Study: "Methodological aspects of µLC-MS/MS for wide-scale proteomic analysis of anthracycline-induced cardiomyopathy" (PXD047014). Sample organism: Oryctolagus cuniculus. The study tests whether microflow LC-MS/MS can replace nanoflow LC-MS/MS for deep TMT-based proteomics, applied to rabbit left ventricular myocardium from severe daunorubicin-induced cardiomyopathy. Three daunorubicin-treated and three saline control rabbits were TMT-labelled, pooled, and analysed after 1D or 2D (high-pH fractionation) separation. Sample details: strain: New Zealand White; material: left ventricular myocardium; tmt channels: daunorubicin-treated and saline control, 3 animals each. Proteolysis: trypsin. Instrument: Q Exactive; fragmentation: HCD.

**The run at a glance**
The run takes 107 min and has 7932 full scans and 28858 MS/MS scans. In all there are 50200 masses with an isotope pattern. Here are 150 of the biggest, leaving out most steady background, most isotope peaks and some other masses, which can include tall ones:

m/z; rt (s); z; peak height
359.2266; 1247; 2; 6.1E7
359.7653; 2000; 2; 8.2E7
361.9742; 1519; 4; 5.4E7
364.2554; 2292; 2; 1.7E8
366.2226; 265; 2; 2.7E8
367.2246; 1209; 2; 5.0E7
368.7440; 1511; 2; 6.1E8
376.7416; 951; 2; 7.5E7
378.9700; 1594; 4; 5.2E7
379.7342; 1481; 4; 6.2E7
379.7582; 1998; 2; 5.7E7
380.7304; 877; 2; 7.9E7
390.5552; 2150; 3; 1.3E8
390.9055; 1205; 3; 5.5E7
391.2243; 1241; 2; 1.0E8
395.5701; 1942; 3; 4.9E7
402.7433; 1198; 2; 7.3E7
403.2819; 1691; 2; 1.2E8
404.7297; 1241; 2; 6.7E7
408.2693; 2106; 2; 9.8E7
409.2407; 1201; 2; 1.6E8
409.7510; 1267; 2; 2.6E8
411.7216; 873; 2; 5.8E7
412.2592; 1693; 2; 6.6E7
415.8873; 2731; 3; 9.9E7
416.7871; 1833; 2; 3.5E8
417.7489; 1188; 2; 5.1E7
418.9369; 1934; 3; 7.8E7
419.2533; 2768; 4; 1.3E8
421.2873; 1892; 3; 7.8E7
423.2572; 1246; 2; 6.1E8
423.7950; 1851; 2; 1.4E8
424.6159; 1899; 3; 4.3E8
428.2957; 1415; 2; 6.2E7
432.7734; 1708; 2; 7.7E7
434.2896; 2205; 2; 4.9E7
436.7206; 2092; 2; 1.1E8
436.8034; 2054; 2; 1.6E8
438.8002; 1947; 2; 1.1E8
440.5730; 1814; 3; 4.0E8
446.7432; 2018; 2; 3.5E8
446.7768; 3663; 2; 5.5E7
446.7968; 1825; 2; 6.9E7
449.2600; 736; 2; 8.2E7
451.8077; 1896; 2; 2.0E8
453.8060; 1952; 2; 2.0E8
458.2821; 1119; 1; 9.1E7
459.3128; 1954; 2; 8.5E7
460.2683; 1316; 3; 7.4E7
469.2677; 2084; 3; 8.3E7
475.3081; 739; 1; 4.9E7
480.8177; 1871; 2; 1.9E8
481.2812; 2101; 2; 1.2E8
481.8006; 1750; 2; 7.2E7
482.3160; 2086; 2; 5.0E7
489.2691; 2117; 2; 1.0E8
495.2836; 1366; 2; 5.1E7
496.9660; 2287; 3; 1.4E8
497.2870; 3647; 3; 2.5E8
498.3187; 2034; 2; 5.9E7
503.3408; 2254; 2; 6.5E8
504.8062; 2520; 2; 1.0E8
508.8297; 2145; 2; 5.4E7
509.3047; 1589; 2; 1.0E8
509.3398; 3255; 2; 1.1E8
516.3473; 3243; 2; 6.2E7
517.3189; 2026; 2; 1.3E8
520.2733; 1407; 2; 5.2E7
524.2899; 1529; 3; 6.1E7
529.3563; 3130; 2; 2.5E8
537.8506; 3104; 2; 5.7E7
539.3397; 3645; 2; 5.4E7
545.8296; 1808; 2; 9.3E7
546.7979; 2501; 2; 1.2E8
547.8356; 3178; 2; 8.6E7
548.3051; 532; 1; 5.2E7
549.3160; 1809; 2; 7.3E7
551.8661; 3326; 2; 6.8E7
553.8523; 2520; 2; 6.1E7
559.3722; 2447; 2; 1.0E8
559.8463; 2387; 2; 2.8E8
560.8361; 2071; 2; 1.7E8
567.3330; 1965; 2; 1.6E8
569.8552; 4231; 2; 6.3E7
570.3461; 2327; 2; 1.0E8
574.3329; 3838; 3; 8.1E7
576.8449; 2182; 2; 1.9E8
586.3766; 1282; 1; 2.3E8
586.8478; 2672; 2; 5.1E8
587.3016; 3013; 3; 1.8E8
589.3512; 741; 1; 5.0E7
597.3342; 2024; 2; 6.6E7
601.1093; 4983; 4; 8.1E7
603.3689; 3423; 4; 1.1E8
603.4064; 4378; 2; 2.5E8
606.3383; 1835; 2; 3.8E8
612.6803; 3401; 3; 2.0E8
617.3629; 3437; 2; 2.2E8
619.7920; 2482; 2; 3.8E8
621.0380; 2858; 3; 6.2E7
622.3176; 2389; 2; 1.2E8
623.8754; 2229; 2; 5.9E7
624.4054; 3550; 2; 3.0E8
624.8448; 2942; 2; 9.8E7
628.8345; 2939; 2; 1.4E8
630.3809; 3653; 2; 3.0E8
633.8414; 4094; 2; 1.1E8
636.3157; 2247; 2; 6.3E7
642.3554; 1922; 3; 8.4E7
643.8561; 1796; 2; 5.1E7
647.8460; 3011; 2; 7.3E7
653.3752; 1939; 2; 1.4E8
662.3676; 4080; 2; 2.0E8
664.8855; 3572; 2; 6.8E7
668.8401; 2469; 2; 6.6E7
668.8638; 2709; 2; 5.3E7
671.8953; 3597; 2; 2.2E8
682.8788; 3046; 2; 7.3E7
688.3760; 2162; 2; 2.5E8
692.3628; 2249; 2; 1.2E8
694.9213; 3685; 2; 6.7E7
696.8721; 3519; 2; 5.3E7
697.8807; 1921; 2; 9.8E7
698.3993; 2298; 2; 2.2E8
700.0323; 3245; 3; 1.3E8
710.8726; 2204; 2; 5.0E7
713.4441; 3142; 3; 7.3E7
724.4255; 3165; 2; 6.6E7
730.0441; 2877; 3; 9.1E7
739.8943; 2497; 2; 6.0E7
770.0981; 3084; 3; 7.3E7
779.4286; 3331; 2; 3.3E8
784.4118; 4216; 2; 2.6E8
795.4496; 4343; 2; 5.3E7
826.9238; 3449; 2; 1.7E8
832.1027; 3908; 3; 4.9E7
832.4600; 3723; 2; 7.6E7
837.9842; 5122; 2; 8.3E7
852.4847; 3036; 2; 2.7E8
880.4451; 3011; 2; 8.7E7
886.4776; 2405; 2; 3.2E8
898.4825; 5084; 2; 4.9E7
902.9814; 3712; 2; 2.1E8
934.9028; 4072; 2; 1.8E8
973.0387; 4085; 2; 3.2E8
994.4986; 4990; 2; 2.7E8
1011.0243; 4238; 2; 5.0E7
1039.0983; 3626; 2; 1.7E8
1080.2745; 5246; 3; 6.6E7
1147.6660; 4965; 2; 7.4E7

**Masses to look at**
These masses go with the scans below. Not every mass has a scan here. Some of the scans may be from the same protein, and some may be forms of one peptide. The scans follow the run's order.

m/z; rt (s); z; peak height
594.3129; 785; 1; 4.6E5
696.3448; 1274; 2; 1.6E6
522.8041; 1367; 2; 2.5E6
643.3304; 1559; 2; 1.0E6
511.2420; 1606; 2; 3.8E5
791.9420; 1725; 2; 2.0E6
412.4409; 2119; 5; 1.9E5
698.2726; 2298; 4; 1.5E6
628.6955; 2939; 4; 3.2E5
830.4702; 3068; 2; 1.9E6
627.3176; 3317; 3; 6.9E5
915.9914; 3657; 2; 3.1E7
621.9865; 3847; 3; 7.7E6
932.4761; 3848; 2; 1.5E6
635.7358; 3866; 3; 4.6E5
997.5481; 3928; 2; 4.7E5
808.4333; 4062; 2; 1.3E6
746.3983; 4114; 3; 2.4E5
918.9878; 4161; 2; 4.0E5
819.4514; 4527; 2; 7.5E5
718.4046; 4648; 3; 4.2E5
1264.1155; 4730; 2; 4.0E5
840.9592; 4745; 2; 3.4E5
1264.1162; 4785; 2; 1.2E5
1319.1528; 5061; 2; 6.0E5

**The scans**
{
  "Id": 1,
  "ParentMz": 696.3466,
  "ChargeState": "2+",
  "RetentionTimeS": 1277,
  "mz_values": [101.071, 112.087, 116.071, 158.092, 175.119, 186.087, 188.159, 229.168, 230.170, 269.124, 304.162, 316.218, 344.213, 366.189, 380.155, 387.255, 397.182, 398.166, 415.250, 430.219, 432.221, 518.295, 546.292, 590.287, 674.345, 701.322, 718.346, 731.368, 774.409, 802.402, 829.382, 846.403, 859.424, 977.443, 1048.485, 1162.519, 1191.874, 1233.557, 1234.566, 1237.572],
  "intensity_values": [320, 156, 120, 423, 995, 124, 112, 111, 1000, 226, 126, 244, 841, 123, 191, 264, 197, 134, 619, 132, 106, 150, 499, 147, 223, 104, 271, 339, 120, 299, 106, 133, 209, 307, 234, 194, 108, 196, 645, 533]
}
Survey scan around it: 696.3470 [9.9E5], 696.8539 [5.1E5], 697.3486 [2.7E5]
Identified fragments: y1 (175.119), y2 (304.162), y3 (432.221), y5 (590.287), y7 (718.346), y8 (846.403), y9 (977.443), y10 (1048.485), b1 (344.213), b2 (415.250), b3 (546.292), b4 (674.345), b5 (731.368), b6 (802.402), b7 (859.424), y1-NH3 (158.092), y7-NH3 (701.322), y8-NH3 (829.382), a1 (316.218), a2 (387.255), a3 (518.295), a6 (774.409), int. QG (186.087), imm Q (101.071), imm R-NH3 (112.087), whole tag (230.170)
Plausible peptides:
1. (tmt)-NAMQGAGTQER	0.99
From: Annexin (ANXA7, A0A5F9DJR7)

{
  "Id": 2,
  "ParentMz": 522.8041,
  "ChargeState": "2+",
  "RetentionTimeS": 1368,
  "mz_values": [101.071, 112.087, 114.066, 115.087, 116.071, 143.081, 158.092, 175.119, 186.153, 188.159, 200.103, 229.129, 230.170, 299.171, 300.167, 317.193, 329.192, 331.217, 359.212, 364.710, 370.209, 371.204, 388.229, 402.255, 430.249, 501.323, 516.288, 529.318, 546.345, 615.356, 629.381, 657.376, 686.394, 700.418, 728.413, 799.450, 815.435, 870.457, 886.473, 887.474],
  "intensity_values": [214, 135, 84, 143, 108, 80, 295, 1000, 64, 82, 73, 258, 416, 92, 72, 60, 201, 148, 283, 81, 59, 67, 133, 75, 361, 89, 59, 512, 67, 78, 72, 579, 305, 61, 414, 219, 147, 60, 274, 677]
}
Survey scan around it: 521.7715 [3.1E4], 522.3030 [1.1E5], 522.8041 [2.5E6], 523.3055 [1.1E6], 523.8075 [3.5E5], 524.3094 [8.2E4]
Identified fragments: y1 (175.119), y3 (317.193), y4 (388.229), y5 (516.288), y6 (615.356), y7 (686.394), b1 (359.212), b2 (430.249), b3 (529.318), b4 (657.376), b5 (728.413), b6 (799.450), y1-NH3 (158.092), y2-NH3 (229.129), y3-NH3 (300.167), y4-NH3 (371.204), a1 (331.217), a2 (402.255), a3 (501.323), a4 (629.381), a5 (700.418), int. AA-CO (115.087), int. AA (143.081), int. QA (200.103), int. AVQ (299.171), int. AVQA (370.209), imm Q (101.071), imm R-NH3 (112.087), whole tag (230.170)
Plausible peptides:
1. (tmt)-EAVQAAAR	0.99
From: Aspartyl aminopeptidase (DNPEP, G1T3E6)

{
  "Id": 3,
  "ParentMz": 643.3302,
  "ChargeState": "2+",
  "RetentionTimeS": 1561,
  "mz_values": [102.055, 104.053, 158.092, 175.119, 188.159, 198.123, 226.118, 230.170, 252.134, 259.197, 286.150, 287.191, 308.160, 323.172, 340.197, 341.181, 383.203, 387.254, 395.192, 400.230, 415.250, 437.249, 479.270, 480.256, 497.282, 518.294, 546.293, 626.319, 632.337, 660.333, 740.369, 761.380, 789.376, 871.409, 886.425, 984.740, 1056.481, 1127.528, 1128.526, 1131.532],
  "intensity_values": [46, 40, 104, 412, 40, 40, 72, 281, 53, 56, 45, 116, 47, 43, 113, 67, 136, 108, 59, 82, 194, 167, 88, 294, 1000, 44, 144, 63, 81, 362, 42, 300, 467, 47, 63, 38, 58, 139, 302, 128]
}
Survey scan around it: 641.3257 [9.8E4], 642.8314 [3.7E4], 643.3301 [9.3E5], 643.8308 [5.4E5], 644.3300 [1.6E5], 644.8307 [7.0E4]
Identified fragments: y1 (175.119), y4 (400.230), y5 (497.282), y6 (626.319), y7 (740.369), y8 (871.409), b1 (287.191), b2 (415.250), b3 (546.293), b4 (660.333), b5 (789.376), b6 (886.425), y1-NH3 (158.092), y3-NH3 (286.150), y4-NH3 (383.203), y5-NH3 (480.256), a1 (259.197), a2 (387.254), a3 (518.294), a4 (632.337), a5 (761.380), int. PGA (226.118), int. PPG (252.134), int. PPGA (323.172), imm E (102.055), imm M (104.053), whole tag (230.170)
Plausible peptides:
1. (tmt)-GQMNEPPGAR	0.99
From: ATP synthase subunit beta (ATP5F1B, G1SQA8)

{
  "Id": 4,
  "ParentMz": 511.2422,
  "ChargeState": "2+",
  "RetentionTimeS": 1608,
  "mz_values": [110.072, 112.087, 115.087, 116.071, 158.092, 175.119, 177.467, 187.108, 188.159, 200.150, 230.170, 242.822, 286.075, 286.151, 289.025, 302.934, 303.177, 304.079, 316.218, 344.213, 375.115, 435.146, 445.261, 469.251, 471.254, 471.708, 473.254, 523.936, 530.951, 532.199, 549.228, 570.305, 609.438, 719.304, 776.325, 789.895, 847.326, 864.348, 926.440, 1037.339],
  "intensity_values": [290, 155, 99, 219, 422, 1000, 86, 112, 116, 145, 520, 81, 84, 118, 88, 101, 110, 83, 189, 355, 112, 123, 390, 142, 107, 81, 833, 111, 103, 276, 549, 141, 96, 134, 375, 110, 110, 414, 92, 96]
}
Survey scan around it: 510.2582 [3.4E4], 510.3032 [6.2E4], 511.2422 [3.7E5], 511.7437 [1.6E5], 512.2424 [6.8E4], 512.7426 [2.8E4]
Identified fragments: y1 (175.119), y3 (303.177), y5 (549.228), b1 (344.213), b2 (473.254), b3 (570.305), b4 (719.304), b5 (776.325), y1-NH3 (158.092), y3-NH3 (286.151), y4-NH3 (435.146), y5-NH3 (532.199), a1 (316.218), a2 (445.261), int. PC(mmts)G (304.079), int. PC(mmts)GA (375.115), imm R-NH3 (112.087), whole tag (230.170)
Plausible peptides:
1. (tmt)-NEPC(mmts)GAR	0.98
From: Integrin alpha-1 (ITGA1, G1T169)

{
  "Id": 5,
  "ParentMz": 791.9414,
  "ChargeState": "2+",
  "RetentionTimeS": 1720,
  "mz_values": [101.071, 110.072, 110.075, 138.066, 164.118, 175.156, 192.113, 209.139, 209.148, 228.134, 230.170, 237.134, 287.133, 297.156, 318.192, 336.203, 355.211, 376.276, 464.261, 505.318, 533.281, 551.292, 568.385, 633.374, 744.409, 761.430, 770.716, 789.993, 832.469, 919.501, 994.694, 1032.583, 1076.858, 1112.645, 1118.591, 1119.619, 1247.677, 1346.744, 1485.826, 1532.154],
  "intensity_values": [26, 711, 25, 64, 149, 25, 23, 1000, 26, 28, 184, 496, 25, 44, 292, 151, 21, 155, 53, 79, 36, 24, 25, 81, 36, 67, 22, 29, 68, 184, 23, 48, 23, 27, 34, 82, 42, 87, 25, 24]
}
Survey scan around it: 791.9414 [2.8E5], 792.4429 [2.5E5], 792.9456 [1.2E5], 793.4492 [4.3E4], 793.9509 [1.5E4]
Identified fragments: y1 (376.276), y2 (505.318), y3 (633.374), y4 (761.430), y5 (832.469), y6 (919.501), y7 (1032.583), y8 (1119.619), y9 (1247.677), y10 (1346.744), b2 (237.134), b3 (336.203), b4 (464.261), b5 (551.292), y4-NH3 (744.409), b3-H2O (318.192), b5-H2O (533.281), a2 (209.139), int. VQ (228.134), int. SAQ (287.133), imm Q (101.071), imm H (110.072), whole tag (230.170)
Plausible peptides:
1. HVVQSISAQQEK(tmt)	0.99
From: ATP synthase subunit b (ATP5PB, G1STU7)

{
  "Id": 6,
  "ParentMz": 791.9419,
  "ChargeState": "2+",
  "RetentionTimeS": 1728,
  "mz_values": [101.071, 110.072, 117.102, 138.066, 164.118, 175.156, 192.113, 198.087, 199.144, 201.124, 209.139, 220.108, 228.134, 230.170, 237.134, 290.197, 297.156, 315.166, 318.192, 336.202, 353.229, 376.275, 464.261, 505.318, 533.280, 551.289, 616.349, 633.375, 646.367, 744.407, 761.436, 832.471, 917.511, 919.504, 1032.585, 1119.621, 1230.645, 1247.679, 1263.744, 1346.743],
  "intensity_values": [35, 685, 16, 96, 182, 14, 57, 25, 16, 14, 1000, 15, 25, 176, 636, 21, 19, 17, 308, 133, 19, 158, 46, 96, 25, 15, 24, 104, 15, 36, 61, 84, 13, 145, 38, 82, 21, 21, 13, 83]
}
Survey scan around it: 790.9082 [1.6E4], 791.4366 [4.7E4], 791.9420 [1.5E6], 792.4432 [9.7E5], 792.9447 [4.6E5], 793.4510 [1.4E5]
Same precursor as scan 5 and at about the same time. Shared peaks include scan 5's y3, y4, y5, y6, y7, y8, y9 and y10.
Identified fragments: y1 (376.275), y2 (505.318), y3 (633.375), y4 (761.436), y5 (832.471), y6 (919.504), y7 (1032.585), y8 (1119.621), y9 (1247.679), y10 (1346.743), b2 (237.134), b3 (336.202), b4 (464.261), b5 (551.289), y3-NH3 (616.349), y4-NH3 (744.407), y9-NH3 (1230.645), b3-H2O (318.192), b5-H2O (533.280), b6-H2O (646.367), a2 (209.139), int. VV (199.144), int. SI (201.124), int. VQ (228.134), int. VQS-H2O (297.156), int. VQS (315.166), imm Q (101.071), imm H (110.072), whole tag (230.170)
Plausible peptides:
1. HVVQSISAQQEK(tmt)	0.99
From: ATP synthase subunit b (ATP5PB, G1STU7)

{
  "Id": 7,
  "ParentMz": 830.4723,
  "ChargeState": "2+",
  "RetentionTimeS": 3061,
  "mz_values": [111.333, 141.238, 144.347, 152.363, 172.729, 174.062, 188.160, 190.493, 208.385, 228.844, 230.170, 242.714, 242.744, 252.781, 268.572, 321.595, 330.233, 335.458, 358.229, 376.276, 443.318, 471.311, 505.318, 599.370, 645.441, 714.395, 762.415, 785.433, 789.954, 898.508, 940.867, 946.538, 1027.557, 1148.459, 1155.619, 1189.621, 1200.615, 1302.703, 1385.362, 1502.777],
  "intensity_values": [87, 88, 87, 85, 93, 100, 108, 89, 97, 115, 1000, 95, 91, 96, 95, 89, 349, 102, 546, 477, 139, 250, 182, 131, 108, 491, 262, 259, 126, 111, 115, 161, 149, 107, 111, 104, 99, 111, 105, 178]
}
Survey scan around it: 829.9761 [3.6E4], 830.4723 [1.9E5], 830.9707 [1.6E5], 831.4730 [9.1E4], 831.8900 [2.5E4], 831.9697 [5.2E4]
Identified fragments: y1 (376.276), y2 (505.318), y4 (762.415), y6 (946.538), y8 (1189.621), y9 (1302.703), b1 (358.229), b2 (471.311), b3 (599.370), b4 (714.395), b5 (785.433), b6 (898.508), b7 (1027.557), b8 (1155.619), a1 (330.233), a2 (443.318), whole tag (230.170)
Plausible peptides:
1. (tmt)-QIQN(deam)AIEQEK(tmt)	0.99
From: ATP synthase subunit b (ATP5PB, G1STU7)

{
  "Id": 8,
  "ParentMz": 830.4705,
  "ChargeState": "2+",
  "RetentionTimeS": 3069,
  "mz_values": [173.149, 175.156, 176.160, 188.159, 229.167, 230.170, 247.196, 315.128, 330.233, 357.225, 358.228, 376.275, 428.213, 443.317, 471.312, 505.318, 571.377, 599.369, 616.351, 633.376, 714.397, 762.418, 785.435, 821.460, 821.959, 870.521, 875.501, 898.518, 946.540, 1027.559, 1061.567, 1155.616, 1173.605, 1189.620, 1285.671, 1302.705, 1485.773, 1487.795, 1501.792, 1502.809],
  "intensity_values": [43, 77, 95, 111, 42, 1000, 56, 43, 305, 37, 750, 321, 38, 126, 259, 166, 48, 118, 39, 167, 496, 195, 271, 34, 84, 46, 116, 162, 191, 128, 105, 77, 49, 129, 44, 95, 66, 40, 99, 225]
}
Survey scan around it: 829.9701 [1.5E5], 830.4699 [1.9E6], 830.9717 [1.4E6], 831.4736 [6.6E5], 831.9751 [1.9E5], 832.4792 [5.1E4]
The same precursor as scan 7 and at about the same time. Shared peaks include scan 7's b7, b8, y1, y2, y4, y6, y8 and y9.
Identified fragments: y1 (376.275), y2 (505.318), y3 (633.376), y4 (762.418), y5 (875.501), y6 (946.540), y7 (1061.567), y8 (1189.620), y9 (1302.705), b1 (358.228), b2 (471.312), b3 (599.369), b4 (714.397), b5 (785.435), b6 (898.518), b7 (1027.559), b8 (1155.616), y3-NH3 (616.351), y9-NH3 (1285.671), a1 (330.233), a2 (443.317), a3 (571.377), a6 (870.521), p-H2O^2 (821.460), p-NH3^2 (821.959), int. QN(deam)A (315.128), int. IQN(deam)A (428.213), whole tag (230.170)
Plausible peptides:
1. (tmt)-QIQN(deam)AIEQEK(tmt)	0.99
From: ATP synthase subunit b (ATP5PB, G1STU7)

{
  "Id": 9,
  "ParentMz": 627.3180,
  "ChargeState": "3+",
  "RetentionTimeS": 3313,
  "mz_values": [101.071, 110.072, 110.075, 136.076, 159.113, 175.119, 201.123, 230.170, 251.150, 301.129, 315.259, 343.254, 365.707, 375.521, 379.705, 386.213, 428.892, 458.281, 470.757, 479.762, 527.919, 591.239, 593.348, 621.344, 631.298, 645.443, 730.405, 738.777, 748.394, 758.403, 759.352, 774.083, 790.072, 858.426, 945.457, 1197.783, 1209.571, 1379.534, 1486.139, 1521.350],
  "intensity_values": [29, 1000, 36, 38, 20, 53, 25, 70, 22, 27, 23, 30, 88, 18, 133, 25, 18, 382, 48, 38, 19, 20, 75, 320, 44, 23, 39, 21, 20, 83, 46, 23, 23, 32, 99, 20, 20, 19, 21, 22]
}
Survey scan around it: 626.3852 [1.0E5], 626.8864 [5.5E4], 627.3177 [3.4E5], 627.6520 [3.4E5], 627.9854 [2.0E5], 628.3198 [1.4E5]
Identified fragments: y1 (175.119), b1 (343.254), b2 (458.281), b3 (621.344), b4 (758.403), b4^2 (379.705), b6^2 (479.762), y5-CH4SO (631.298), y6-CH4SO (759.352), y7-CH4SO (858.426), y8-CH4SO (945.457), b6-H2O^2 (470.757), a1 (315.259), a3 (593.348), a4 (730.405), int. IS (201.123), int. HI (251.150), int. YH (301.129), imm Q (101.071), imm H (110.072), imm Y (136.076), whole tag (230.170)
Plausible peptides:
1. (tmt)-LDYHISVQNM(ox)MQR	0.55
2. (tmt)-LDYHISVQNMM(ox)QR	0.40
The site of the modification is ambiguous.
From: ATP synthase subunit b (ATP5PB, G1STU7)

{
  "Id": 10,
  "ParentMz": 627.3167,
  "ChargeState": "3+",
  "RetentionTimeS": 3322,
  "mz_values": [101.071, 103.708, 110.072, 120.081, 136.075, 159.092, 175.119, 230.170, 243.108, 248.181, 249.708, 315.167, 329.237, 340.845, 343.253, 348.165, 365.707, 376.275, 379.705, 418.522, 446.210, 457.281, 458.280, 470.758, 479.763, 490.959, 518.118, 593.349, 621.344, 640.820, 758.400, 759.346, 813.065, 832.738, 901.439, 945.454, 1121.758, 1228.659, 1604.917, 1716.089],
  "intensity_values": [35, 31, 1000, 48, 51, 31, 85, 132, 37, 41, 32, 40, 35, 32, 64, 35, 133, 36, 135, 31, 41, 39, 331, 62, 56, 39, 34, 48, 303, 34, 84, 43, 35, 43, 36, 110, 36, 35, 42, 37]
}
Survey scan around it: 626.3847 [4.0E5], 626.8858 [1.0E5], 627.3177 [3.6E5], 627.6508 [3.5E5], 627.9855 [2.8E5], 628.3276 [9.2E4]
Identified fragments: y1 (175.119), b1 (343.253), b2 (458.280), b3 (621.344), b4 (758.400), b4^2 (379.705), b6^2 (479.763), y8-CH4SO (945.454), b6-H2O^2 (470.758), a3 (593.349), int. QN (243.108), int. SVQ (315.167), imm Q (101.071), imm H (110.072), imm Y (136.075), whole tag (230.170)
Plausible peptides:
1. (tmt)-LDYHISVQNM(ox)MQR	0.55
2. (tmt)-LDYHISVQNMM(ox)QR	0.40
The site of the modification is ambiguous.
From: ATP synthase subunit b (ATP5PB, G1STU7)

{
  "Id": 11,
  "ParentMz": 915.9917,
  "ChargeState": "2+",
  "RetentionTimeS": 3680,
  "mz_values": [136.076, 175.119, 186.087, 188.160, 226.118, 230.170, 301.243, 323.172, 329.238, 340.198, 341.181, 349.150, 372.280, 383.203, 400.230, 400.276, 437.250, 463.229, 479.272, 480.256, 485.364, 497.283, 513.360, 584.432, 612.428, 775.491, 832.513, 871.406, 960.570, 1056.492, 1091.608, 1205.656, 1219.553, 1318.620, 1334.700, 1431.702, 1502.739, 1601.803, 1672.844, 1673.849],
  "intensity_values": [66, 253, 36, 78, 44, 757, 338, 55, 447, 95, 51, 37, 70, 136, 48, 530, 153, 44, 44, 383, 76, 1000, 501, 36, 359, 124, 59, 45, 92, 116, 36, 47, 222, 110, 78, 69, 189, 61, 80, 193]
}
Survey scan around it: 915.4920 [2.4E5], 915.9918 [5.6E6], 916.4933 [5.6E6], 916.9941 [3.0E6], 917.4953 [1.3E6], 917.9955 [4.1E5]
Relative to scan 3, this peptide measures about 545.32 Da heavier. Shared peaks include that scan's y1, y4, y5 and y8. Moved by the same mass: scan 3's b1 to 832.513 (b6 here), b2 to 960.570 (b7 here), b3 to 1091.608 (b8 here), b4 to 1205.656 (b9 here), b5 to 1334.700 (b10 here).
Identified fragments: y1 (175.119), y4 (400.230), y5 (497.283), y8 (871.406), y10 (1056.492), y11 (1219.553), y12 (1318.620), y13 (1431.702), y14 (1502.739), b1 (329.238), b2 (400.276), b3 (513.360), b4 (612.428), b5 (775.491), b6 (832.513), b7 (960.570), b8 (1091.608), b9 (1205.656), b10 (1334.700), y4-NH3 (383.203), y5-NH3 (480.256), a1 (301.243), a2 (372.280), a3 (485.364), a4 (584.432), int. GQ (186.087), int. PGA (226.118), int. PPGA (323.172), int. YGQ (349.150), imm Y (136.076), whole tag (230.170)
Plausible peptides:
1. (tmt)-VALVYGQMNEPPGAR	0.99
From: ATP synthase subunit beta (ATP5F1B, G1SQA8)

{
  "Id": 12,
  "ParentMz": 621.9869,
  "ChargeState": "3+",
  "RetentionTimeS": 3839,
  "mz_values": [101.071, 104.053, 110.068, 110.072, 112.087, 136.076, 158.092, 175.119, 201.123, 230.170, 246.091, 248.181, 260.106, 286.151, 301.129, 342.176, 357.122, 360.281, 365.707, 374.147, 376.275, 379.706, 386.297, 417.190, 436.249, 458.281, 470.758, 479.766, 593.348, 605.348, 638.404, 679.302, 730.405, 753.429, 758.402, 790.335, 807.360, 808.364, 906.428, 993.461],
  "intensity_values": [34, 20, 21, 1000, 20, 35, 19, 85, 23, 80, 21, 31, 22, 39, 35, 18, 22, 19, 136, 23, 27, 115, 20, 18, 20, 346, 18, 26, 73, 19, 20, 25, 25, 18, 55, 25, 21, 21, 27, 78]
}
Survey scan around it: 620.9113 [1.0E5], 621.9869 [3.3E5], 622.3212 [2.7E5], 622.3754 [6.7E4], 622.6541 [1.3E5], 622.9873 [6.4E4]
Identified fragments: y1 (175.119), y5 (679.302), y6 (807.360), y7 (906.428), y8 (993.461), b2 (458.281), b4 (758.402), b4^2 (379.706), b5^2 (436.249), b6^2 (479.766), y1-NH3 (158.092), y2-NH3 (286.151), y3-NH3 (417.190), y6-NH3 (790.335), b6-H2O^2 (470.758), a3 (593.348), a4 (730.405), int. IS (201.123), int. NM (246.091), int. MQ (260.106), int. YH (301.129), int. VQN (342.176), int. QNM (374.147), imm Q (101.071), imm M (104.053), imm H (110.072), imm R-NH3 (112.087), imm Y (136.076), whole tag (230.170), y6 13C (808.364)
Plausible peptides:
1. (tmt)-LDYHISVQNMMQR	0.99
From: ATP synthase subunit b (ATP5PB, G1STU7)

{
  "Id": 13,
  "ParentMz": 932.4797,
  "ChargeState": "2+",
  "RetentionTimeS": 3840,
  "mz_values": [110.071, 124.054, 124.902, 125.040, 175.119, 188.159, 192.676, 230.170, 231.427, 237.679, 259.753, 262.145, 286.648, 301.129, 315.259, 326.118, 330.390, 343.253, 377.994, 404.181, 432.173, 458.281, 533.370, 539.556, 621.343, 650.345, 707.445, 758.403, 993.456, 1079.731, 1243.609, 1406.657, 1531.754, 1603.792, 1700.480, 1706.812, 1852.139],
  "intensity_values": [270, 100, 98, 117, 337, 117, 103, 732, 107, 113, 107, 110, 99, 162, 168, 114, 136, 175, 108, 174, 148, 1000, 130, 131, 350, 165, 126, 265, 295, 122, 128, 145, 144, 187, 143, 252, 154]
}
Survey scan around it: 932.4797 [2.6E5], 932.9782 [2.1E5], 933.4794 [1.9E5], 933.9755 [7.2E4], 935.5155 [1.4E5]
The same neutral mass as scan 12, at another charge and at about the same time. Recurring here: scan 12's b2, b4, y1 and y8.
Identified fragments: y1 (175.119), y6^2 (404.181), y8 (993.456), y10 (1243.609), y11 (1406.657), b1 (343.253), b2 (458.281), b3 (621.343), b4 (758.403), b9^2 (650.345), a1 (315.259), int. YH (301.129), imm H (110.071), whole tag (230.170)
Plausible peptides:
1. (tmt)-LDYHISVQNMMQR	0.99
From: ATP synthase subunit b (ATP5PB, G1STU7)

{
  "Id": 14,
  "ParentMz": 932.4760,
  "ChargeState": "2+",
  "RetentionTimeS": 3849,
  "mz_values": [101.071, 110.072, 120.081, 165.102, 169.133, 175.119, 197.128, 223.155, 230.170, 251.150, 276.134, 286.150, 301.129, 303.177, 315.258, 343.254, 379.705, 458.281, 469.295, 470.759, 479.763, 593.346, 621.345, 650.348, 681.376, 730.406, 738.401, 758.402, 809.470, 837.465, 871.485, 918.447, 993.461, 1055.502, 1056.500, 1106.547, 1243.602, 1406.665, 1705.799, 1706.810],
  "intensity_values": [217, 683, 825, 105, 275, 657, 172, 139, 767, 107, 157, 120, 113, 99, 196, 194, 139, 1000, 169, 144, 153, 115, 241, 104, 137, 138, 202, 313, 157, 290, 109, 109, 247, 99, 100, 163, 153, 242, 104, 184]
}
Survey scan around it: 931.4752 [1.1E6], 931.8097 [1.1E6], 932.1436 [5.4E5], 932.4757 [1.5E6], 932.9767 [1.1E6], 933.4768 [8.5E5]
The same neutral mass as scan 12, at another charge and at about the same time. Shared peaks include scan 12's b2, b4, b6^2, y1 and y8.
Identified fragments: y1 (175.119), y2 (303.177), y8 (993.461), y9 (1106.547), y10 (1243.602), y11 (1406.665), b1 (343.254), b2 (458.281), b3 (621.345), b4 (758.402), b5 (871.485), b6^2 (479.763), b9^2 (650.348), y2-NH3 (286.150), b6-H2O^2 (470.759), a1 (315.258), a3 (593.346), a4 (730.406), int. HI-CO (223.155), int. HI (251.150), int. YH (301.129), imm Q (101.071), imm H (110.072), whole tag (230.170)
Plausible peptides:
1. (tmt)-LDYHISVQNMMQR	0.99
From: ATP synthase subunit b (ATP5PB, G1STU7)

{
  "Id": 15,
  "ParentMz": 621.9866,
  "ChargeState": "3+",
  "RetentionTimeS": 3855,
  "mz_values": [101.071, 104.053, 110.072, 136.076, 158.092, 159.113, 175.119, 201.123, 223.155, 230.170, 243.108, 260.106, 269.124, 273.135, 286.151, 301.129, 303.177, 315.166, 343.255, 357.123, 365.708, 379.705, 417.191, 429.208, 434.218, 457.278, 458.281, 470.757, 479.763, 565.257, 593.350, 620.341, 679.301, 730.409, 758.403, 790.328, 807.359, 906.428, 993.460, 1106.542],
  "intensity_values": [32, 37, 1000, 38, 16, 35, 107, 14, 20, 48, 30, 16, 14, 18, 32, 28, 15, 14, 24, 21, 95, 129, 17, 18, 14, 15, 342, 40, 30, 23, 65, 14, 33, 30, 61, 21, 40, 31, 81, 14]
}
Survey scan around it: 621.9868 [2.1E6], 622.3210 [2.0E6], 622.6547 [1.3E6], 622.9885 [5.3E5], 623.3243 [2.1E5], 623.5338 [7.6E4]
The same neutral mass as scan 14, in a different charge state and at about the same time. Shared peaks include scan 14's b1, b2, b4, b6^2, y1, y2, y8 and y9.
Identified fragments: y1 (175.119), y2 (303.177), y3 (434.218), y4 (565.257), y5 (679.301), y6 (807.359), y7 (906.428), y8 (993.460), y9 (1106.542), b1 (343.255), b2 (458.281), b4 (758.403), b4^2 (379.705), b6^2 (479.763), y1-NH3 (158.092), y2-NH3 (286.151), y3-NH3 (417.191), y6-NH3 (790.328), b6-H2O^2 (470.757), a3 (593.350), a4 (730.409), int. IS (201.123), int. QN (243.108), int. MQ (260.106), int. YH-CO (273.135), int. YH (301.129), int. SVQ (315.166), int. SVQN (429.208), imm Q (101.071), imm M (104.053), imm H (110.072), imm Y (136.076), whole tag (230.170)
Plausible peptides:
1. (tmt)-LDYHISVQNMMQR	0.99
From: ATP synthase subunit b (ATP5PB, G1STU7)

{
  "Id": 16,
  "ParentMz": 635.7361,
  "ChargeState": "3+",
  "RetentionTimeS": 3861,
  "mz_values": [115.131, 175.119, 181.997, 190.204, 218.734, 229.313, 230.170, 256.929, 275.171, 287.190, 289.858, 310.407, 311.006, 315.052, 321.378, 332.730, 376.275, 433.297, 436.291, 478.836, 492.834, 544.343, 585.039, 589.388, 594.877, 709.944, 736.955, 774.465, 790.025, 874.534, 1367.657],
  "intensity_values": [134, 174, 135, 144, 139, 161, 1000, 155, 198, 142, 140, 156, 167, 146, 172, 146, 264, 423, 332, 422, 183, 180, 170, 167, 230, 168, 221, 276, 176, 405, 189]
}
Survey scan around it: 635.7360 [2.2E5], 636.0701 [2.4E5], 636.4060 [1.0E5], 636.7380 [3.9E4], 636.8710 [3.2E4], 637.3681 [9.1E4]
Identified fragments: y1 (376.275), y2 (433.297), y4 (589.388), y7 (774.465), b1 (287.190), b5^2 (436.291), b6^2 (492.834), b8^2 (594.877), b12^2 (736.955), whole tag (230.170)
Plausible peptides:
1. (tmt)-GGK(tmt)IGLFGGAGVGK(tmt)	0.99
From: ATP synthase subunit beta (ATP5F1B, G1SQA8)

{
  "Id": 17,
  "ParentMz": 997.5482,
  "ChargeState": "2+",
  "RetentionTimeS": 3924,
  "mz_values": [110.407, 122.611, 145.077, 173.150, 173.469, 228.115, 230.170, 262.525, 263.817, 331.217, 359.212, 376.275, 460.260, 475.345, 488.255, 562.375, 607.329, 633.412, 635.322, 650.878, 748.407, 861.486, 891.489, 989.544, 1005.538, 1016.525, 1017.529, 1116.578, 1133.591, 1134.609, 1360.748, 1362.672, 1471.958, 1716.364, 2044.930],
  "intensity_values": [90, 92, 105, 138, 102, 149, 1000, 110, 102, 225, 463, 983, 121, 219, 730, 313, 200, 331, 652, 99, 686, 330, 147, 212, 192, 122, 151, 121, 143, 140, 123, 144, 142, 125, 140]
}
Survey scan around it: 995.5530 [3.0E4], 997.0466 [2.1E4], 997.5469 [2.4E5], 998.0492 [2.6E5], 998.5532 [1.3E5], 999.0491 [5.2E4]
Identified fragments: y1 (376.275), y2 (475.345), y3 (562.375), y4 (633.412), y6 (891.489), y7 (1005.538), y8 (1133.591), b1 (359.212), b2 (488.255), b3 (635.322), b4 (748.407), b5 (861.486), b6 (989.544), y8-NH3 (1116.578), a1 (331.217), a2 (460.260), a3 (607.329), whole tag (230.170)
Plausible peptides:
1. (tmt)-EEFLLQNEEASVK(tmt)	0.99
From: GB1/RHD3-type G domain-containing protein (LOC100347754, A0A5F9DKZ1)

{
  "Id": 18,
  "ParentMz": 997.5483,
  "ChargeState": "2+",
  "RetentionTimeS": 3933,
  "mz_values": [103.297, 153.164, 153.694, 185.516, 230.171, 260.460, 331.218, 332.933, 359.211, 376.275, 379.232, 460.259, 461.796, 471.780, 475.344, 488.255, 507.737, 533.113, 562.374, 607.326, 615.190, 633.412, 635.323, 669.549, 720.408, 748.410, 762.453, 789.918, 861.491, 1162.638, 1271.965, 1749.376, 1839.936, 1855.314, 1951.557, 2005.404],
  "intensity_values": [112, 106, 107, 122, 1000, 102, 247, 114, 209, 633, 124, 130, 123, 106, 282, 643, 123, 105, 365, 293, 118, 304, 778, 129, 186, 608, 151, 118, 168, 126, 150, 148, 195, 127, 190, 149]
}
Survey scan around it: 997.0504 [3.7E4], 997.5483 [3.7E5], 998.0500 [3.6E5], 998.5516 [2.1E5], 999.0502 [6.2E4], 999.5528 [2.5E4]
Same precursor as scan 17 and at about the same time. Shared peaks include scan 17's b2, b3, b4, b5, y1, y2, y3 and y4.
Identified fragments: y1 (376.275), y2 (475.344), y3 (562.374), y4 (633.412), y5 (762.453), b1 (359.211), b2 (488.255), b3 (635.323), b4 (748.410), b5 (861.491), a1 (331.218), a2 (460.259), a3 (607.326), a4 (720.408), whole tag (230.171)
Plausible peptides:
1. (tmt)-EEFLLQNEEASVK(tmt)	0.99
From: GB1/RHD3-type G domain-containing protein (LOC100347754, A0A5F9DKZ1)

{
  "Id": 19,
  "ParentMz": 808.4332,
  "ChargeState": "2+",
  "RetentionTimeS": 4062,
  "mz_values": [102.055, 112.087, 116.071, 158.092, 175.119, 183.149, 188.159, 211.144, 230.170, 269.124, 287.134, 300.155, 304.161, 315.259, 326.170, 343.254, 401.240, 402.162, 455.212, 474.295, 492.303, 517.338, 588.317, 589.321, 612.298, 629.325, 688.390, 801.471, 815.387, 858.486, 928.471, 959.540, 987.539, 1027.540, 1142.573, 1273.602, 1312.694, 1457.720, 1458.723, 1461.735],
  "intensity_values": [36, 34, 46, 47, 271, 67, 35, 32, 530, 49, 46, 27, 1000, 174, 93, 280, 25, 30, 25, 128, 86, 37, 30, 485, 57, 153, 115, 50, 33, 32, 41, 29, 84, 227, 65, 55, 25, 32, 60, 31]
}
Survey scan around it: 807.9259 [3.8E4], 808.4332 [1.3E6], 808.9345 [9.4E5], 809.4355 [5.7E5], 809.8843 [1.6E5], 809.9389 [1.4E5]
Identified fragments: y1 (175.119), y2 (304.161), y5 (629.325), y7 (815.387), y8 (928.471), y9 (1027.540), y10 (1142.573), y11 (1273.602), b1 (343.254), b2 (474.295), b3 (589.321), b4 (688.390), b5 (801.471), b6 (858.486), b7 (987.539), b10 (1312.694), y1-NH3 (158.092), y2-NH3 (287.134), y3-NH3 (402.162), y5-NH3 (612.298), a1 (315.259), a7 (959.540), int. PI-CO (183.149), int. PI (211.144), int. IGE (300.155), int. PID (326.170), int. EPID (455.212), imm E (102.055), imm R-NH3 (112.087), whole tag (230.170)
Plausible peptides:
1. (tmt)-IMN(deam)VIGEPIDER	0.99
From: ATP synthase subunit beta (ATP5F1B, G1SQA8)

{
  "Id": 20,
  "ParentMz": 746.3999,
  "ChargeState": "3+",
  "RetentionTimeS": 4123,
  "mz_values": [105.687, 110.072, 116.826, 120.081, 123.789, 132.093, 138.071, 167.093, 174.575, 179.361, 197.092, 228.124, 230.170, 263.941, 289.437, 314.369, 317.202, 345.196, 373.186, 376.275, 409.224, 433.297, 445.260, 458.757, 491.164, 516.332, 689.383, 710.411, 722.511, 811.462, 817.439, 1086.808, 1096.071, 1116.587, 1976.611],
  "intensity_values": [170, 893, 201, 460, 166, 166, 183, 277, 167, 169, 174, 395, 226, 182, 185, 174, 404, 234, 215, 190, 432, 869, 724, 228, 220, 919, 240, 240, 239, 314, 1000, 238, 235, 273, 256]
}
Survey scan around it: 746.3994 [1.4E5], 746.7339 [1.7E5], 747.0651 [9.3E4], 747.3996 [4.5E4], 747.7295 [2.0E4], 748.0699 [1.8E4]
Identified fragments: y1 (376.275), y2 (433.297), b1 (317.202), b2 (445.260), b4 (689.383), b5 (817.439), b8 (1116.587), y3-CH4SO (516.332), y5-CH4SO (710.411), y6-CH4SO (811.462), int. QPF (373.186), imm H (110.072), imm F (120.081), whole tag (230.170)
Plausible peptides:
1. (tmt)-SQPFQVAEVFTGHM(ox)GK(tmt)	0.80
2. (tmt)-SQPFQVAEVFTGH(ox)MGK(tmt)	0.10
The site of the modification is ambiguous.
From: ATP synthase subunit beta (ATP5F1B, G1SQA8)

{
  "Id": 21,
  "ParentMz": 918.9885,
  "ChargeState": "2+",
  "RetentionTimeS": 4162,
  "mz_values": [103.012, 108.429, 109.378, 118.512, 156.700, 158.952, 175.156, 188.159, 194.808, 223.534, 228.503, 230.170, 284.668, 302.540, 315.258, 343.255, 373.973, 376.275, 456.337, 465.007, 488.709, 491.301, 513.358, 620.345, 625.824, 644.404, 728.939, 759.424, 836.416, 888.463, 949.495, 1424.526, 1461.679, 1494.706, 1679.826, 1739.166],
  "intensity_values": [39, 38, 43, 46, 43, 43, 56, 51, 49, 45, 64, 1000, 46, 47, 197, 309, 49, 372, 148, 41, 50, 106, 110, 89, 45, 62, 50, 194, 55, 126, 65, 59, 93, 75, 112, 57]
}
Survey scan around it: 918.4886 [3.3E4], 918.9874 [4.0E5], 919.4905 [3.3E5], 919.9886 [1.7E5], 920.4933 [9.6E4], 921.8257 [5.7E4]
Identified fragments: y1 (376.275), y2 (491.301), y3 (620.345), y5 (836.416), y6 (949.495), y11 (1494.706), b1 (343.255), b2 (456.337), b3 (513.358), b4 (644.404), b5 (759.424), b6 (888.463), b11 (1461.679), a1 (315.258), whole tag (230.170)
Plausible peptides:
1. (tmt)-ILGMDELSEEDK(tmt)	0.99
From: ATP synthase subunit beta (ATP5F1B, G1SQA8)

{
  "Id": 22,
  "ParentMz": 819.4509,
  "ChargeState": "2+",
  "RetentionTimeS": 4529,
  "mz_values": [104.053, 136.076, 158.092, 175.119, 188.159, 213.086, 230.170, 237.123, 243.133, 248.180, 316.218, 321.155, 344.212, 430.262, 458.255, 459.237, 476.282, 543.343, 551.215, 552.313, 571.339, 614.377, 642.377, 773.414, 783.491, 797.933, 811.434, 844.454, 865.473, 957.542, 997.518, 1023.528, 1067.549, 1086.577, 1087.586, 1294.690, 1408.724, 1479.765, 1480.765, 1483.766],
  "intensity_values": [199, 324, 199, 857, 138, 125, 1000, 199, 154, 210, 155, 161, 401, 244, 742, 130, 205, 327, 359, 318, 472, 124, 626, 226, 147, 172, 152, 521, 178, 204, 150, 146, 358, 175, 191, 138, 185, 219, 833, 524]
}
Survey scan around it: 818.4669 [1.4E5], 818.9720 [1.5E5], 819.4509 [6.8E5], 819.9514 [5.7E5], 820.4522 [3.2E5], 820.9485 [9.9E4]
Identified fragments: y1 (175.119), y4 (552.313), y7 (865.473), y9 (1067.549), y11 (1294.690), b1 (344.212), b2 (458.255), b3 (571.339), b4 (642.377), b5 (773.414), b6 (844.454), b7 (957.542), b8 (1086.577), y1-NH3 (158.092), y2-NH3 (321.155), a1 (316.218), a2 (430.262), a3 (543.343), a4 (614.377), int. LE (243.133), imm M (104.053), imm Y (136.076), whole tag (230.170), b8 13C (1087.586)
Plausible peptides:
1. (tmt)-NNIAMALELTYR	0.99
From: ATP synthase subunit b (ATP5PB, G1STU7)

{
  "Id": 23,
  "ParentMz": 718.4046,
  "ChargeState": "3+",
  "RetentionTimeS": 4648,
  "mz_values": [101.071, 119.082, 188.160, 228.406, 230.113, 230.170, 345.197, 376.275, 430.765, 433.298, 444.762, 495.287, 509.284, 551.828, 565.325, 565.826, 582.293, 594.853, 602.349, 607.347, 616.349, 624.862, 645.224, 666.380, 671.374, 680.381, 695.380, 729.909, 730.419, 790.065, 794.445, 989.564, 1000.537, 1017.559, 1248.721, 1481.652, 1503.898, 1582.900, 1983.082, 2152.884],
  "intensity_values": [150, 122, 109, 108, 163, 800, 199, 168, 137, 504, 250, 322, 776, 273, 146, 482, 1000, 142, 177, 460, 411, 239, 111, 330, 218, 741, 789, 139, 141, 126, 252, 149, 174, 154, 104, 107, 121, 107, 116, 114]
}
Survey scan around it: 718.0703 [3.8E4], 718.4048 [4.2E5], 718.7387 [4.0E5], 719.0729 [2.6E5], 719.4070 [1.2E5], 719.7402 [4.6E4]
Identified fragments: y1 (376.275), y2 (433.298), y3 (582.293), y4 (695.380), y5 (794.445), b1 (345.197), b4^2 (444.762), b5 (1017.559), b5^2 (509.284), b6^2 (565.826), b7^2 (616.349), b8^2 (680.381), b9^2 (729.909), b5-NH3 (1000.537), b7-H2O^2 (607.347), b8-H2O^2 (671.374), a5 (989.564), int. TQ (230.113), imm Q (101.071), whole tag (230.170)
Plausible peptides:
1. (tmt)-DK(tmt)GEELTQVLC(mmts)GK(tmt)	0.99
From: CD34 molecule (CD34, A0A5F9CGD3)

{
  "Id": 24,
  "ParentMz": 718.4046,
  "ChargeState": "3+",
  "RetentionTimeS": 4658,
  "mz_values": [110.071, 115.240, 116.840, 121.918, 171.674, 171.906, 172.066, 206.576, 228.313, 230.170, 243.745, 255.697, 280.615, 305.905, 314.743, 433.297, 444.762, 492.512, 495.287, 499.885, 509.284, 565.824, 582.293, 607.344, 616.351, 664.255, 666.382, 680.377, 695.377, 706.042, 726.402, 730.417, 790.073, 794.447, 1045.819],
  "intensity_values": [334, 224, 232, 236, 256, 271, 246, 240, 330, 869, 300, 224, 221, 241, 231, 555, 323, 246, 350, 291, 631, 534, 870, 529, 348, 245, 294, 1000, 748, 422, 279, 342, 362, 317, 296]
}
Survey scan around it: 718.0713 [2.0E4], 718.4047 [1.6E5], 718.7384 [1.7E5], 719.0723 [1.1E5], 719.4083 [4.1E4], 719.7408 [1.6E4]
The same precursor as scan 23 and at about the same time. Recurring here: that scan's b5^2, b6^2, b7^2, b8^2, y2, y3, y4 and y5.
Identified fragments: y2 (433.297), y3 (582.293), y4 (695.377), y5 (794.447), b4^2 (444.762), b5^2 (509.284), b6^2 (565.824), b7^2 (616.351), b8^2 (680.377), b7-H2O^2 (607.344), whole tag (230.170)
Plausible peptides:
1. (tmt)-DK(tmt)GEELTQVLC(mmts)GK(tmt)	0.99
From: CD34 molecule (CD34, A0A5F9CGD3)

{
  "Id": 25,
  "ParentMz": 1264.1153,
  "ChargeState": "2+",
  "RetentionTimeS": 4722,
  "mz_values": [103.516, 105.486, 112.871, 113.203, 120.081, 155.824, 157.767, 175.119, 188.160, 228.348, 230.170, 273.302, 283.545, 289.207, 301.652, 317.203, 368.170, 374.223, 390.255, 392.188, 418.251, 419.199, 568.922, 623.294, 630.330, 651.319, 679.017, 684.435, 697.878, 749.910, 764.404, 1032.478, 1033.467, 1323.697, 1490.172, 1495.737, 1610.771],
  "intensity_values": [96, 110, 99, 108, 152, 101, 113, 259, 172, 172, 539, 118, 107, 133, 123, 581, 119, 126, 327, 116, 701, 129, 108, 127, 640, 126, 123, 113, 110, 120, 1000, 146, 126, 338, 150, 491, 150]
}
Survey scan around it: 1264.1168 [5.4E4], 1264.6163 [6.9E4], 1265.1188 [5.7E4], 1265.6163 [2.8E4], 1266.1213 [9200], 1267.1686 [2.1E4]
Identified fragments: y1 (175.119), y6 (651.319), y7 (764.404), y12 (1323.697), y14 (1495.737), y15 (1610.771), b1 (317.203), b2 (418.251), b4 (630.330), b8 (1032.478), y3-NH3 (419.199), a1 (289.207), a2 (390.255), imm F (120.081), whole tag (230.170)
Plausible peptides:
1. (tmt)-STPDGTEN(deam)GDFLALDLGGTNFR	0.90
From: hexokinase (HK1, G1SRI8)

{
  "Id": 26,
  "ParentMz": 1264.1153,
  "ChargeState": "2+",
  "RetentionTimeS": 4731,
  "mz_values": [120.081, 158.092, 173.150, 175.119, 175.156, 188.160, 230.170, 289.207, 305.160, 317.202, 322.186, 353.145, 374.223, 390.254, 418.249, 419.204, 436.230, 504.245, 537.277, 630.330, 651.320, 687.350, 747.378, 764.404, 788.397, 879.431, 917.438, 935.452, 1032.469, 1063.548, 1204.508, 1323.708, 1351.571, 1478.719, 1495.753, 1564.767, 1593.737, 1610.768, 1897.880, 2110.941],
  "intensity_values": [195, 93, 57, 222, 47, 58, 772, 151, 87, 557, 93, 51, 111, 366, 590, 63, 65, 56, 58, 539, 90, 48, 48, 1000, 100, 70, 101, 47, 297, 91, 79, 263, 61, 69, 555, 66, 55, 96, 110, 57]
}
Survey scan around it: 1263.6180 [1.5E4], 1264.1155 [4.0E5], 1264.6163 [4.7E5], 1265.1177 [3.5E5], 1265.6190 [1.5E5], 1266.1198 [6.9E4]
The same precursor as scan 25 and at about the same time. Shared peaks include that scan's b4, b8, y1, y6, y7, y12, y14 and y15.
Identified fragments: y1 (175.119), y2 (322.186), y3 (436.230), y4 (537.277), y6 (651.320), y7 (764.404), y8 (879.431), y10 (1063.548), y12 (1323.708), y14 (1495.753), y15 (1610.768), y18 (1897.880), b1 (317.202), b2 (418.249), b4 (630.330), b5 (687.350), b6 (788.397), b7 (917.438), b8 (1032.469), b10 (1204.508), y1-NH3 (158.092), y2-NH3 (305.160), y3-NH3 (419.204), y7-NH3 (747.378), y14-NH3 (1478.719), a1 (289.207), a2 (390.254), imm F (120.081), whole tag (230.170)
Plausible peptides:
1. (tmt)-STPDGTEN(deam)GDFLALDLGGTNFR	0.99
From: hexokinase (HK1, G1SRI8)

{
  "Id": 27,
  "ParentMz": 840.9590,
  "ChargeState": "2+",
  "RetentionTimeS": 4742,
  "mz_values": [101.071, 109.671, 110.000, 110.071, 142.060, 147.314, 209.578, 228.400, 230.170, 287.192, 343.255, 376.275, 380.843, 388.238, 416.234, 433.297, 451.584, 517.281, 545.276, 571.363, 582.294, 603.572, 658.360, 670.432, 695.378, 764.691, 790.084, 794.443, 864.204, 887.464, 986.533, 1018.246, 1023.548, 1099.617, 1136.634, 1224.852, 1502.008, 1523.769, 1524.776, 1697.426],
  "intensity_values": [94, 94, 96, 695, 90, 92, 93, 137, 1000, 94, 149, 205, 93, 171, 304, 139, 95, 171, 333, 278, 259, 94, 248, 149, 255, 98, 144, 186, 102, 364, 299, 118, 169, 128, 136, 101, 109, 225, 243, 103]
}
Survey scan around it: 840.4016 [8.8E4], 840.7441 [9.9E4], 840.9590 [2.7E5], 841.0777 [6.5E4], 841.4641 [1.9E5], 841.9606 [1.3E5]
Compared with scan 23, this peptide measures about 472.29 Da lighter. The peaks in common include scan 23's y1, y2, y3, y4 and y5. Moved by the same mass: scan 23's b5 to 545.276 (b3 here).
Identified fragments: y1 (376.275), y2 (433.297), y3 (582.294), y4 (695.378), y5 (794.443), y7 (1023.548), y8 (1136.634), b1 (287.192), b2 (416.234), b3 (545.276), b4 (658.360), b6 (887.464), b7 (986.533), b8 (1099.617), a2 (388.238), a3 (517.281), imm Q (101.071), whole tag (230.170)
Plausible peptides:
1. (tmt)-GEELTQVLC(mmts)GK(tmt)	0.99
From: CD34 molecule (CD34, A0A5F9CGD3)

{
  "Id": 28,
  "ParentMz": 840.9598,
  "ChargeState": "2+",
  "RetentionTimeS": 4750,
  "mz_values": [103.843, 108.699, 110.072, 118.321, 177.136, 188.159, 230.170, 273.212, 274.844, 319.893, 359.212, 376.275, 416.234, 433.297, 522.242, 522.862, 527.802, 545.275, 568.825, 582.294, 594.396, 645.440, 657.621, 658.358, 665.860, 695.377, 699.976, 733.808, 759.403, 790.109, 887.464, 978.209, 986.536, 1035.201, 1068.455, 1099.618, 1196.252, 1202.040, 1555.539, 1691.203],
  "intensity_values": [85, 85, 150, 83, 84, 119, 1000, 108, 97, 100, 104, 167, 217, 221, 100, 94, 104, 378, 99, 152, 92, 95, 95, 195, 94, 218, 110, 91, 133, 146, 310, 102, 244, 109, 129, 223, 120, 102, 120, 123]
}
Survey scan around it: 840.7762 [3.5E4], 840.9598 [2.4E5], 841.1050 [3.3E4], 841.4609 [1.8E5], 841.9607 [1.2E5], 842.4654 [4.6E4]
Same precursor as scan 27 and at about the same time. Recurring here: scan 27's b4, b6, b7, b8, y1, y2, y3 and y4.
Identified fragments: y1 (376.275), y2 (433.297), y3 (582.294), y4 (695.377), y8^2 (568.825), b2 (416.234), b3 (545.275), b4 (658.358), b5 (759.403), b6 (887.464), b7 (986.536), b8 (1099.618), whole tag (230.170)
Plausible peptides:
1. (tmt)-GEELTQVLC(mmts)GK(tmt)	0.99
From: CD34 molecule (CD34, A0A5F9CGD3)

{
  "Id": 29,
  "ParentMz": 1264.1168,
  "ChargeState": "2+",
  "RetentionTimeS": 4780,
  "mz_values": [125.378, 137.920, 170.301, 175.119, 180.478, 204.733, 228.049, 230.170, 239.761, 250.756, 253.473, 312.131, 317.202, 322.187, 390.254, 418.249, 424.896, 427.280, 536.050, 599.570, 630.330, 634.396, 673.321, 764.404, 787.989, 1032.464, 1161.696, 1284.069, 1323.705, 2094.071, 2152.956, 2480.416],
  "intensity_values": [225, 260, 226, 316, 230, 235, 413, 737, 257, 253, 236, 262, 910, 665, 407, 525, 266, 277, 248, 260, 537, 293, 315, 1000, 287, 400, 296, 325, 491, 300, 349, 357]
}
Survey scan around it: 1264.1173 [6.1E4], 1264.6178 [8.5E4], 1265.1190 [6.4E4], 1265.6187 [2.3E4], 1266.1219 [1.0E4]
The same precursor as scan 25. Shared peaks include that scan's b1, b2, b4, b8, y1, y7 and y12.
Identified fragments: y1 (175.119), y2 (322.187), y7 (764.404), y12 (1323.705), b1 (317.202), b2 (418.249), b4 (630.330), b8 (1032.464), a2 (390.254), whole tag (230.170)
Plausible peptides:
1. (tmt)-STPDGTEN(deam)GDFLALDLGGTNFR	0.90
From: hexokinase (HK1, G1SRI8)

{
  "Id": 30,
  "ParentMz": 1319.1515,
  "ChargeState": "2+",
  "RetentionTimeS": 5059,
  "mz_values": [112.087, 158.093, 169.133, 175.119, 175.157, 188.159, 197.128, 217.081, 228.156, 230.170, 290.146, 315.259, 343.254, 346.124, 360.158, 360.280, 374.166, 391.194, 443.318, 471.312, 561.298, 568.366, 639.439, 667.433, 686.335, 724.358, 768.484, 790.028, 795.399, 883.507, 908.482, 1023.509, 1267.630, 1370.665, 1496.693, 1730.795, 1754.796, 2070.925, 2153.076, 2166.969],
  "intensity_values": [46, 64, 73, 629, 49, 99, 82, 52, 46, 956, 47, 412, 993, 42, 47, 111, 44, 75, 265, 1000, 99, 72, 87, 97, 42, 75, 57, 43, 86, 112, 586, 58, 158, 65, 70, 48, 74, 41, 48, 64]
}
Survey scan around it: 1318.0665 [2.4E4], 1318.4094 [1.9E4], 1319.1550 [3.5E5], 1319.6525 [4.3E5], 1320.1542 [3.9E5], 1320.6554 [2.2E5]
Identified fragments: y1 (175.119), y2 (290.146), y3 (391.194), y5 (561.298), y6 (724.358), y7 (795.399), y8 (908.482), y9 (1023.509), y11 (1267.630), y13 (1496.693), y15 (1754.796), y19 (2166.969), b1 (343.254), b2 (471.312), b3 (568.366), b4 (667.433), b5 (768.484), b6 (883.507), b10 (1370.665), y1-NH3 (158.093), y3-NH3 (374.166), a1 (315.259), a2 (443.318), a4 (639.439), int. PV-CO (169.133), int. PV (197.128), int. TD (217.081), int. TDE (346.124), int. DML (360.158), imm R-NH3 (112.087), whole tag (230.170)
Plausible peptides:
1. (tmt)-LQPVTDEENDMLDLAYGLTDR	0.99
From: Adrenal ferredoxin (A0A5F9DL73)

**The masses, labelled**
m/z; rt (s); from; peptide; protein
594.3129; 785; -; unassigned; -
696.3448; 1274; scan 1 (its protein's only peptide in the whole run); (tmt)-NAMQGAGTQER; ANXA7 (rests on one peptide)
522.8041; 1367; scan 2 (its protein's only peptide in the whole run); (tmt)-EAVQAAAR; DNPEP (rests on one peptide)
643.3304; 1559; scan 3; (tmt)-GQMNEPPGAR; ATP5F1B
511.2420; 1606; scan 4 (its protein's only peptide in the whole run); (tmt)-NEPC(mmts)GAR; ITGA1 (rests on one peptide)
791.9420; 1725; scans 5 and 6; HVVQSISAQQEK(tmt); ATP5PB
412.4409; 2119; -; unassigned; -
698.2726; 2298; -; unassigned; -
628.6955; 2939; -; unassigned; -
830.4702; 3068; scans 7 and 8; (tmt)-QIQN(deam)AIEQEK(tmt); ATP5PB
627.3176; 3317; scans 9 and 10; (tmt)-LDYHISVQNM(ox)MQR (site uncertain); ATP5PB
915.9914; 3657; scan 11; (tmt)-VALVYGQMNEPPGAR; ATP5F1B
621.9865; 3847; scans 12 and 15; (tmt)-LDYHISVQNMMQR; ATP5PB
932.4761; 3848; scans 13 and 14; (tmt)-LDYHISVQNMMQR; ATP5PB
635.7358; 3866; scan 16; (tmt)-GGK(tmt)IGLFGGAGVGK(tmt); ATP5F1B
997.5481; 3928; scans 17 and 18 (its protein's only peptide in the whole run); (tmt)-EEFLLQNEEASVK(tmt); GB1/RHD3-type G domain-containing protein (A0A5F9DKZ1) (rests on one peptide)
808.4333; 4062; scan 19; (tmt)-IMN(deam)VIGEPIDER; ATP5F1B
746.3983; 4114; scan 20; (tmt)-SQPFQVAEVFTGHM(ox)GK(tmt) (site uncertain); ATP5F1B
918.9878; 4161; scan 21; (tmt)-ILGMDELSEEDK(tmt); ATP5F1B
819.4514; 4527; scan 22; (tmt)-NNIAMALELTYR; ATP5PB
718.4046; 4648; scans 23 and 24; (tmt)-DK(tmt)GEELTQVLC(mmts)GK(tmt); CD34
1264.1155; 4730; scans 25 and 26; (tmt)-STPDGTEN(deam)GDFLALDLGGTNFR; HK1
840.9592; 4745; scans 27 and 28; (tmt)-GEELTQVLC(mmts)GK(tmt); CD34
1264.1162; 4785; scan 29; (tmt)-STPDGTEN(deam)GDFLALDLGGTNFR; HK1
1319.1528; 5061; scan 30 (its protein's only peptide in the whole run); (tmt)-LQPVTDEENDMLDLAYGLTDR; Adrenal ferredoxin (A0A5F9DL73) (rests on one peptide)

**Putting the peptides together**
- Scans 3, 11, 16, 19, 20 and 21: 6 peptides of ATP synthase subunit beta (ATP5F1B, G1SQA8). These scans cover residues 144-155, 199-212, 265-279, 440-451 and 465-480 of its 528 residues.
- Scans 5, 6, 7, 8, 9, 10, 12, 13, 14, 15 and 22: 4 peptides of ATP synthase subunit b (ATP5PB, G1STU7). These scans cover residues 145-154, 172-183, 197-209 and 222-233 of its 256 residues.
- Scans 23, 24, 27 and 28: 2 peptides of CD34 molecule (CD34, A0A5F9CGD3). These scans cover residues 236-248 of its 415 residues.